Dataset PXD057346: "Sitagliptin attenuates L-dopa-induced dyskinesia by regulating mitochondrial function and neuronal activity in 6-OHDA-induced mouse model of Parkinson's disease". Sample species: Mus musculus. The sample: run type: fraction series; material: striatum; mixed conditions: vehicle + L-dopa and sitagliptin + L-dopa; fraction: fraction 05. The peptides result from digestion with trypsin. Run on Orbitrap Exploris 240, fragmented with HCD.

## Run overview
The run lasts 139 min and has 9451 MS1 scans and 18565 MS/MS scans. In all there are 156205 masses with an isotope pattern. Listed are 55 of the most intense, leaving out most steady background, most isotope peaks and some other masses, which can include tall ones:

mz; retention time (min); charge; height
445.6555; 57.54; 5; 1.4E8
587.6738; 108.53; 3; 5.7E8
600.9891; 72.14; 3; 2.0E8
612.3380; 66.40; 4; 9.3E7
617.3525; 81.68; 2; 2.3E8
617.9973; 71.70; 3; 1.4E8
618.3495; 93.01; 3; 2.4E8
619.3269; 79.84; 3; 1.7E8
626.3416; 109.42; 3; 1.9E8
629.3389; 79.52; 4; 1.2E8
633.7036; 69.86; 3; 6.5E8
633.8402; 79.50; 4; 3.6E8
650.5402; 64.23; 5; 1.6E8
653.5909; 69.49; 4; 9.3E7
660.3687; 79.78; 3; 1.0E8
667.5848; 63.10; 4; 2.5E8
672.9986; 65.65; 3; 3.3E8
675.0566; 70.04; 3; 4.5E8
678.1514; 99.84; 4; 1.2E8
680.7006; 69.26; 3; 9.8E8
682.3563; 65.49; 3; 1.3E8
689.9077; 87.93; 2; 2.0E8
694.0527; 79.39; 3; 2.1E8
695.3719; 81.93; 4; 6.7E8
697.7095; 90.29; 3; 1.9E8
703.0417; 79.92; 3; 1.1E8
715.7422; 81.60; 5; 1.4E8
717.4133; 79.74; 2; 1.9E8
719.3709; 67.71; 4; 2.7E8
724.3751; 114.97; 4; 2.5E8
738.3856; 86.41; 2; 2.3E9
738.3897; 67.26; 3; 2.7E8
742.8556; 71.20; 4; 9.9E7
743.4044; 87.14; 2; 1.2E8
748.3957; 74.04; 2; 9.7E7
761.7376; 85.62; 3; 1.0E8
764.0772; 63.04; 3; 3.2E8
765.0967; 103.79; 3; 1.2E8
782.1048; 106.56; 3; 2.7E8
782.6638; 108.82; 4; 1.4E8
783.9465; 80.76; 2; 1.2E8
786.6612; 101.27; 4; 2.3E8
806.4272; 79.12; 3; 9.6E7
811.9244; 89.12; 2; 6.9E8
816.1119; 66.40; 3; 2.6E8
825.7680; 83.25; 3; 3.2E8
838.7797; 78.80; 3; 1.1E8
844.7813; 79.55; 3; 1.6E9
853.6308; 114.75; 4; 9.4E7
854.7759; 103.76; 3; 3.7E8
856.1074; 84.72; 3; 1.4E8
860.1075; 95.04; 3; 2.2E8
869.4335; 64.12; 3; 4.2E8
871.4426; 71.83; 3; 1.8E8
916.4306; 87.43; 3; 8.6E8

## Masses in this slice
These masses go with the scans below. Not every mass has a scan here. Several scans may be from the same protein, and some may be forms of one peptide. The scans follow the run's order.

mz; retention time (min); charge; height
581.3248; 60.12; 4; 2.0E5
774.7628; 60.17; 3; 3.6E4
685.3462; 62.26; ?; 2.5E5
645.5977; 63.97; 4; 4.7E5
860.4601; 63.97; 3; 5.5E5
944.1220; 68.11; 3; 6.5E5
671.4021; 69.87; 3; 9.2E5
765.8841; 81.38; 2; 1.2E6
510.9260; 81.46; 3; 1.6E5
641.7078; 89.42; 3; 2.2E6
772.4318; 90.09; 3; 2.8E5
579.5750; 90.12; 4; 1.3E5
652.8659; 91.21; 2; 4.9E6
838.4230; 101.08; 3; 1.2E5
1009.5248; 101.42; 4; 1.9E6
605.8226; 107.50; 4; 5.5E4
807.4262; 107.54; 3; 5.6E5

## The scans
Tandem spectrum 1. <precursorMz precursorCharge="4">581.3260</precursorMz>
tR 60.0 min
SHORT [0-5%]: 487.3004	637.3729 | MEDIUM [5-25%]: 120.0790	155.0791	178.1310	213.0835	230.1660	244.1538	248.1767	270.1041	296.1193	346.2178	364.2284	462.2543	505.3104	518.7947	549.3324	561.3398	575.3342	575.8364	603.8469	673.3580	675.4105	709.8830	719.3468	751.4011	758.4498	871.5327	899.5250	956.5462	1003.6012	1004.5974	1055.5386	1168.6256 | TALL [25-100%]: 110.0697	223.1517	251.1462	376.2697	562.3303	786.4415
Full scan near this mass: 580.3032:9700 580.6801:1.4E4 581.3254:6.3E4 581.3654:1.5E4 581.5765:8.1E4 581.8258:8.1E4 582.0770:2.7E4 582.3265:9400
Candidate: (+229.16)-HLIGADSLIGPDTQIGEK(+229.16)
Chance of being right: 99%
Competing matches: none found
From: Translation initiation factor eIF2B subunit gamma (Eif2b3, B1AUN2)
Marked peaks: 376.27 (y1); 505.31 (y2); 562.33 (y3); 675.41 (y4); 462.25 (b7(2+)); 518.79 (b8(2+)); 575.33 (b9(2+)); 603.85 (b10(2+)); 709.88 (b12(2+)); 487.30 (y2-18); 244.15 (y2-18(2+)); 786.44 (y5-17); 751.40 (b13-18(2+)); 155.08 (int(GP)); 213.08 (int(PD)); 270.10 (int(GPD)); 110.07 (immonium H); 230.17 (intact tag); 575.84 (b9(2+) iso1)

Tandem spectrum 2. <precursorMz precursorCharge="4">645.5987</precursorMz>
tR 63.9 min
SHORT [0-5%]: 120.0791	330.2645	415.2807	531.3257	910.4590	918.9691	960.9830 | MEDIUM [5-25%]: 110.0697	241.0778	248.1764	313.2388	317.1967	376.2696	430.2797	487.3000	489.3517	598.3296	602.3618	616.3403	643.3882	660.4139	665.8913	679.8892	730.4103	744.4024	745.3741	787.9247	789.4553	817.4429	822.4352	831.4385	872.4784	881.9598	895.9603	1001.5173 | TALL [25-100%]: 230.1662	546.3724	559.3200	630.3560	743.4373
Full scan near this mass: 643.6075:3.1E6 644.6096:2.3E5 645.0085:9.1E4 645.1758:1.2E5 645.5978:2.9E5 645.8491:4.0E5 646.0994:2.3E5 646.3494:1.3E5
Candidate: (+229.16)-SLEAIEEK(+229.16)ESSEENGK(+229.16)L
Chance of being right: 99%
Competing matches: none found
From: Inactive phospholipase C-like protein 1 (Plcl1, Q3USB7)
Marked peaks: 489.35 (y2); 546.37 (y3); 660.41 (y4); 789.46 (y5); 918.97 (y12(2+)); 317.20 (b1); 430.28 (b2); 559.32 (b3); 630.36 (b4); 743.44 (b5); 872.48 (b6); 1001.52 (b7); 679.89 (b8(2+)); 744.40 (b9(2+)); 787.92 (b10(2+)); 831.44 (b11(2+)); 895.96 (b12(2+)); 643.39 (y4-17); 910.46 (y12-17(2+)); 822.44 (b11-18(2+)); 531.33 (a3); 602.36 (a4); 415.28 (int(GK(+229.16))); 487.30 (int(EK(+229.16))); 598.33 (int(EEK(+229.16)-18)); 616.34 (int(EEK(+229.16))); 230.17 (intact tag)

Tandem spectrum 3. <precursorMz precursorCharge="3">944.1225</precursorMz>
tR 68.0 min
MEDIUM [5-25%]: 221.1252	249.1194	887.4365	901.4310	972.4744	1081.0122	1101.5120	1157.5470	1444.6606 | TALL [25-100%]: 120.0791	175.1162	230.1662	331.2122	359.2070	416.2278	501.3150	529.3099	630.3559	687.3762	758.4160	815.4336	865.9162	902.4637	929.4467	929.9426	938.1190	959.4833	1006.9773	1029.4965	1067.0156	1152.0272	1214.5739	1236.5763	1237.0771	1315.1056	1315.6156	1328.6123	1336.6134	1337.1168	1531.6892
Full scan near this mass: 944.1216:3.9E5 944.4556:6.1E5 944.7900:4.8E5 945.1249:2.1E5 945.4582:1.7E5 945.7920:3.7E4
Candidate: (+229.16)-EGLTGAGSGPSRSETGGAGPGFTFTFR
Chance of being right: 99%
Competing matches: none found
From: DnaJ homolog subfamily B member 2 (Dnajb2, Q9QYI5)
Marked peaks: 175.12 (y1); 972.47 (y8); 1029.50 (y9); 1157.55 (y11); 1214.57 (y12); 1315.62 (y13); 1444.66 (y14); 1531.69 (y15); 1236.58 (y26(2+)); 359.21 (b1); 416.23 (b2); 529.31 (b3); 630.36 (b4); 687.38 (b5); 758.42 (b6); 815.43 (b7); 902.46 (b8); 959.48 (b9); 865.92 (b17(2+)); 901.43 (b18(2+)); 929.94 (b19(2+)); 1006.98 (b21(2+)); 1328.61 (b26(2+)); 331.21 (a1); 501.32 (a3); 938.12 (prec-18(3+)); 221.13 (int(FT-28)); 249.12 (int(FT)); 120.08 (immonium F); 230.17 (intact tag); 1237.08 (y26(2+) iso1)

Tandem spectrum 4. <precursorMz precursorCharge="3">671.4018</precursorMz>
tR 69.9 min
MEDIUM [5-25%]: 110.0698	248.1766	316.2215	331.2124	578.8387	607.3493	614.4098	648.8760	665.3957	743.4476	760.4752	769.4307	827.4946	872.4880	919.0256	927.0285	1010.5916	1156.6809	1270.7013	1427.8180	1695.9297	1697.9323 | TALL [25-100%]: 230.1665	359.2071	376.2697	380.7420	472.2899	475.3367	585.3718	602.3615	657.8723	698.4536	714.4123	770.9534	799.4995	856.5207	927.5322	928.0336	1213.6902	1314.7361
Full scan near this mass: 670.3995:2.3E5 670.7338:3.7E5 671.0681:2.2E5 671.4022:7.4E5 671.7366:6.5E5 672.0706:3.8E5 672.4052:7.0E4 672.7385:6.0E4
Candidate: (+229.16)-ELLLTGPGLEERVK(+229.16)
Chance of being right: 99%
Competing matches: none found
From: Leucine-rich repeat-containing protein 47 (Lrrc47, Q505F5)
Marked peaks: 376.27 (y1); 475.34 (y2); 316.22 (y3(2+)); 760.48 (y4); 380.74 (y4(2+)); 1156.68 (y8); 578.84 (y8(2+)); 1213.69 (y9); 607.35 (y9(2+)); 1314.74 (y10); 657.87 (y10(2+)); 1427.82 (y11); 714.41 (y11(2+)); 770.95 (y12(2+)); 827.49 (y13(2+)); 359.21 (b1); 472.29 (b2); 585.37 (b3); 698.45 (b4); 799.50 (b5); 856.52 (b6); 1010.59 (b8); 769.43 (b12(2+)); 614.41 (y3-17); 743.45 (y4-17); 872.49 (y5-17); 331.21 (a1); 665.40 (prec-18(3+)); 230.17 (intact tag)

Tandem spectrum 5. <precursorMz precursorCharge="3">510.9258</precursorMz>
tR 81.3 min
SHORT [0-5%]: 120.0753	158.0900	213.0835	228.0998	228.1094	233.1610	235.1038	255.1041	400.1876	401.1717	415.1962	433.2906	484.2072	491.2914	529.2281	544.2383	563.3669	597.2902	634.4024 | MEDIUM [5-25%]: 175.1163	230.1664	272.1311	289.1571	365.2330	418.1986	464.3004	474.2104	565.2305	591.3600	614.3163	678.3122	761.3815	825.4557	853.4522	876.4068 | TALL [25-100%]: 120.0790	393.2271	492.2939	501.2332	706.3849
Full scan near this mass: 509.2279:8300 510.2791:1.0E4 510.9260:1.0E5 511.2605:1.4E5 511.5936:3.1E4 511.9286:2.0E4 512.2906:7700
Candidate: (+229.16)-YVVDFLM(+15.99)ENR
Chance of being right: 99%
Competing matches: none found
From: Translation initiation factor eIF2B subunit gamma (Eif2b3, B1AUN2)
Marked peaks: 175.12 (y1); 289.16 (y2); 418.20 (y3); 565.23 (y4); 678.31 (y5); 393.23 (b1); 492.29 (b2); 591.36 (b3); 706.38 (b4); 853.45 (b5); 158.09 (y1-17); 272.13 (y2-17); 400.19 (y3-18); 401.17 (y3-17); 501.23 (y4-64); 614.32 (y5-64); 761.38 (y6-64); 876.41 (y7-64); 365.23 (a1); 464.30 (a2); 563.37 (a3); 825.46 (a5); 120.08 (immonium F); 230.17 (intact tag)

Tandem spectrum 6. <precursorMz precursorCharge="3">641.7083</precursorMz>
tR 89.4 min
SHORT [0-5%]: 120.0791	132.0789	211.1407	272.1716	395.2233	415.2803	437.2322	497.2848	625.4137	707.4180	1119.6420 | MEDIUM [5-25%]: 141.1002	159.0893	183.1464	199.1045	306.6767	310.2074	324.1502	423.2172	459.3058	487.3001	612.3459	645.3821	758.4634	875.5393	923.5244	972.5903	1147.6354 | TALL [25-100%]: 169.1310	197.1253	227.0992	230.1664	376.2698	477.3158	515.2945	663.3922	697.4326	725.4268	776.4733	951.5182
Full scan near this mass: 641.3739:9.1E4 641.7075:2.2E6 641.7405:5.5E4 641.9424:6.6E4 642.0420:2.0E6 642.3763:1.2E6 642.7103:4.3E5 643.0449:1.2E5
Candidate: (+229.16)-GK(+100.02)PLPEPVLWTK(+229.16)
Chance of being right: 90%
Competing matches: none found
From: Cell adhesion molecule 2 (Cadm2, Q8BLQ9)
Marked peaks: 376.27 (y1); 477.32 (y2); 663.39 (y3); 776.47 (y4); 875.54 (y5); 972.59 (y6); 515.29 (b2); 612.35 (b3); 306.68 (b3(2+)); 725.43 (b4); 951.52 (b6); 1147.64 (b8); 459.31 (y2-18); 645.38 (y3-18); 758.46 (y4-18); 497.28 (b2-18); 707.42 (b4-18); 487.30 (a2); 697.43 (a4); 923.52 (a6); 1119.64 (a8); 169.13 (int(PV-28)); 183.15 (int(PL-28)); 197.13 (int(PV)); 199.10 (int(PE-28)); 211.14 (int(PL)); 227.10 (int(PE)); 310.21 (int(PVL)); 324.15 (int(PEP)); 423.22 (int(PEPV)); 437.23 (int(PLPE)); 159.09 (immonium W); 230.17 (intact tag)

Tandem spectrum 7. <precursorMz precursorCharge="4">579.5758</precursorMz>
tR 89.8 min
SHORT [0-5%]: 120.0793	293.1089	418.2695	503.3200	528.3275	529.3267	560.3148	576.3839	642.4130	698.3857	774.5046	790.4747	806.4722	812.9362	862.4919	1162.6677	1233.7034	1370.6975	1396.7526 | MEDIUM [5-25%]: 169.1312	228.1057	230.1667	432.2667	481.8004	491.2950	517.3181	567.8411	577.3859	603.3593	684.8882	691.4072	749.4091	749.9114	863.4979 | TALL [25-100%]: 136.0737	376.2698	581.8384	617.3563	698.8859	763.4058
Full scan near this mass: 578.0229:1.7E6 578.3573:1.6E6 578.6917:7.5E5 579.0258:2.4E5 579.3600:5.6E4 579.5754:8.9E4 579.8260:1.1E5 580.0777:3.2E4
Candidate: (+229.16)-FK(+229.16)EVAEAYEVLSDK(+229.16)
Chance of being right: 99%
Competing matches: none found
From: DnaJ homolog subfamily B member 2 (Dnajb2, Q9QYI5)
Marked peaks: 376.27 (y1); 491.30 (y2); 691.41 (y4); 790.47 (y5); 432.27 (b3(2+)); 481.80 (b4(2+)); 517.32 (b5(2+)); 1162.67 (b6); 581.84 (b6(2+)); 1233.70 (b7); 617.36 (b7(2+)); 698.89 (b8(2+)); 763.41 (b9(2+)); 812.94 (b10(2+)); 560.31 (y3-18); 293.11 (int(YE)); 120.08 (immonium F); 136.07 (immonium Y); 230.17 (intact tag)

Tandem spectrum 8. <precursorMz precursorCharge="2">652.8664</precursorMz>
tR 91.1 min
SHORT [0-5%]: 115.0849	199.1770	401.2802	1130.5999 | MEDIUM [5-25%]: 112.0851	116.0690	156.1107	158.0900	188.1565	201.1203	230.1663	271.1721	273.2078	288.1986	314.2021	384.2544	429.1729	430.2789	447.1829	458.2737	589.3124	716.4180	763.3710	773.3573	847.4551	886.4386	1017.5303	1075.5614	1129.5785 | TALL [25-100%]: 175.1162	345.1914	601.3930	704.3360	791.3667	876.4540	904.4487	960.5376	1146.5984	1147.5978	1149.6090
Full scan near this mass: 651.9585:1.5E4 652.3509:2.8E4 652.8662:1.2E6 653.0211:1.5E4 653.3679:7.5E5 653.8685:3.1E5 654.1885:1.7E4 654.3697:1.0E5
Candidate: (+229.16)-DIMDSLILR
Chance of being right: 99%
Competing matches: none found
From: Leucine-rich repeat-containing protein 47 (Lrrc47, Q505F5)
Marked peaks: 175.12 (y1); 288.20 (y2); 401.28 (y3); 601.39 (y5); 716.42 (y6); 847.46 (y7); 960.54 (y8); 345.19 (b1); 458.27 (b2); 589.31 (b3); 704.34 (b4); 791.37 (b5); 904.45 (b6); 1017.53 (b7); 158.09 (y1-17); 271.17 (y2-17); 384.25 (y3-17); 773.36 (b5-18); 886.44 (b6-18); 430.28 (a2); 763.37 (a5); 876.45 (a6); 201.12 (int(SL)); 314.20 (int(SLI)); 447.18 (int(IMDS)); 112.09 (immonium R-17); 230.17 (intact tag)

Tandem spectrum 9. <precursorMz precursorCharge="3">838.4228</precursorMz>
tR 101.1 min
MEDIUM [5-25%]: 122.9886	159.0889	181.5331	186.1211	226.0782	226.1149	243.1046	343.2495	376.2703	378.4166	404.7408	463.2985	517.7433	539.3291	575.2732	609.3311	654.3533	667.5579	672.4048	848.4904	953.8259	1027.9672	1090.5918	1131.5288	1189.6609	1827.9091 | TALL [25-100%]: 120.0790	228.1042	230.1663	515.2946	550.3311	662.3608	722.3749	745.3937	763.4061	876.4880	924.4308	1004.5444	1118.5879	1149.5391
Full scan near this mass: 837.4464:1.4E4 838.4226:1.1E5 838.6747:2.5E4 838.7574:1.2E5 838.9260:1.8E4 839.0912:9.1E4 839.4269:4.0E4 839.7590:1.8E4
Candidate: (+229.16)-IGN(+0.98)FTIQNVFPQSDGDSSK(+229.16)
Chance of being right: 95%
Competing matches: none found
From: Heat shock 70 kDa protein 4L (Hspa4l, P48722)
Marked peaks: 376.27 (y1); 463.30 (y2); 550.33 (y3); 722.37 (y5); 924.43 (y7); 1149.54 (y9); 575.27 (y9(2+)); 343.25 (b1); 515.29 (b3); 662.36 (b4); 763.41 (b5); 876.49 (b6); 1004.54 (b7); 1118.59 (b8); 517.74 (y8-18(2+)); 1131.53 (y9-18); 745.39 (b5-18); 848.49 (a6); 1090.59 (a8); 226.11 (int(PQ)); 243.10 (int(QN)); 120.08 (immonium F); 230.17 (intact tag)

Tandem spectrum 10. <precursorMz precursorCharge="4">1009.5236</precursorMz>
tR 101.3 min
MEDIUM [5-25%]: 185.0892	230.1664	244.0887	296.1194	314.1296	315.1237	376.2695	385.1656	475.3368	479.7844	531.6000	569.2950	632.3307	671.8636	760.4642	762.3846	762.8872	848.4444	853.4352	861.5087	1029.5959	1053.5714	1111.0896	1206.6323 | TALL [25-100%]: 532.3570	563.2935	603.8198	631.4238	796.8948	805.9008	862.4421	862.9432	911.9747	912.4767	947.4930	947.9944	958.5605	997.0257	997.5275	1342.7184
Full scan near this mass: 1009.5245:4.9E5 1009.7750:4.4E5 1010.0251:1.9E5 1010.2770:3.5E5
Candidate: unassigned

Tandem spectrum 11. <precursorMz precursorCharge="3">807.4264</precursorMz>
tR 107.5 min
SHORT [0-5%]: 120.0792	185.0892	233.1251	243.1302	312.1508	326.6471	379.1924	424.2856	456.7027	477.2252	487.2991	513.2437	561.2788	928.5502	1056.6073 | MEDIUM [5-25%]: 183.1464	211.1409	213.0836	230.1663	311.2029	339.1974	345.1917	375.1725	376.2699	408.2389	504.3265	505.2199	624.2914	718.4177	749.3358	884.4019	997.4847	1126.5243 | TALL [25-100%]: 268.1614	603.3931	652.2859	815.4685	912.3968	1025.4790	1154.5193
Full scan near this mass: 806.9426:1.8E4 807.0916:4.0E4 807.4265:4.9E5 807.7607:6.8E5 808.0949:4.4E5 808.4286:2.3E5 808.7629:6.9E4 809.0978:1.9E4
Candidate: (+229.16)-DC(+57.02)FPYLEPLGAIPDVQK(+229.16)
Chance of being right: 99%
Competing matches: none found
From: Inactive phospholipase C-like protein 1 (Plcl1, Q3USB7)
Marked peaks: 376.27 (y1); 504.33 (y2); 603.39 (y3); 718.42 (y4); 815.47 (y5); 408.24 (y5(2+)); 928.55 (y6); 1056.61 (y8); 345.19 (b1); 505.22 (b2); 652.29 (b3); 749.34 (b4); 912.40 (b5); 1025.48 (b6); 1154.52 (b7); 487.30 (y2-17); 477.23 (a2); 624.29 (a3); 884.40 (a5); 997.48 (a6); 1126.52 (a7); 183.15 (int(PL-28)); 185.09 (int(PD-28)); 211.14 (int(PL)); 213.08 (int(PD)); 243.13 (int(LE)); 268.16 (int(PLG)); 312.15 (int(PDV)); 339.20 (int(PLGA)); 120.08 (immonium F); 230.17 (intact tag)

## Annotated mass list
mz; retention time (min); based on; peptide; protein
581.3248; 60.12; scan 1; (+229.16)-HLIGADSLIGPDTQIGEK(+229.16); Eif2b3
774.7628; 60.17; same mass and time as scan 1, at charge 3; (+229.16)-HLIGADSLIGPDTQIGEK(+229.16); Eif2b3
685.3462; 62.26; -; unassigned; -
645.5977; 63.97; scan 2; (+229.16)-SLEAIEEK(+229.16)ESSEENGK(+229.16)L; Plcl1
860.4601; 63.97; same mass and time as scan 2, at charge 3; (+229.16)-SLEAIEEK(+229.16)ESSEENGK(+229.16)L; Plcl1
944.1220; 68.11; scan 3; (+229.16)-EGLTGAGSGPSRSETGGAGPGFTFTFR; Dnajb2
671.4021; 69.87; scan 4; (+229.16)-ELLLTGPGLEERVK(+229.16); Lrrc47
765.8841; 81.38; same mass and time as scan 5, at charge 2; (+229.16)-YVVDFLM(+15.99)ENR; Eif2b3
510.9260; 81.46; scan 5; (+229.16)-YVVDFLM(+15.99)ENR; Eif2b3
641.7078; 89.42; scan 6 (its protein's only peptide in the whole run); (+229.16)-GK(+100.02)PLPEPVLWTK(+229.16); Cadm2 (rests on one peptide)
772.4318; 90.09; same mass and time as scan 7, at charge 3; (+229.16)-FK(+229.16)EVAEAYEVLSDK(+229.16); Dnajb2
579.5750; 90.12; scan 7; (+229.16)-FK(+229.16)EVAEAYEVLSDK(+229.16); Dnajb2
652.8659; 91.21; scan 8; (+229.16)-DIMDSLILR; Lrrc47
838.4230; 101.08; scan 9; (+229.16)-IGN(+0.98)FTIQNVFPQSDGDSSK(+229.16); Hspa4l
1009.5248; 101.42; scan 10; unassigned; -
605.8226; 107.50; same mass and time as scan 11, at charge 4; (+229.16)-DC(+57.02)FPYLEPLGAIPDVQK(+229.16); Plcl1
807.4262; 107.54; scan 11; (+229.16)-DC(+57.02)FPYLEPLGAIPDVQK(+229.16); Plcl1

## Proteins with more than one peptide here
- Scans 1 and 5: 2 peptides of Translation initiation factor eIF2B subunit gamma (Eif2b3, B1AUN2). These scans cover residues 210-219 and 350-367 of its 452 residues.
- Scans 2 and 11: 2 peptides of Inactive phospholipase C-like protein 1 (Plcl1, Q3USB7). These scans cover residues 950-966 and 1080-1096 of its 1096 residues.
- Scans 3 and 7: 2 peptides of DnaJ homolog subfamily B member 2 (Dnajb2, Q9QYI5). These scans cover residues 46-59 and 71-97 of its 324 residues.
- Scans 4 and 8: 2 peptides of Leucine-rich repeat-containing protein 47 (Lrrc47, Q505F5). These scans cover residues 25-38 and 493-501 of its 581 residues.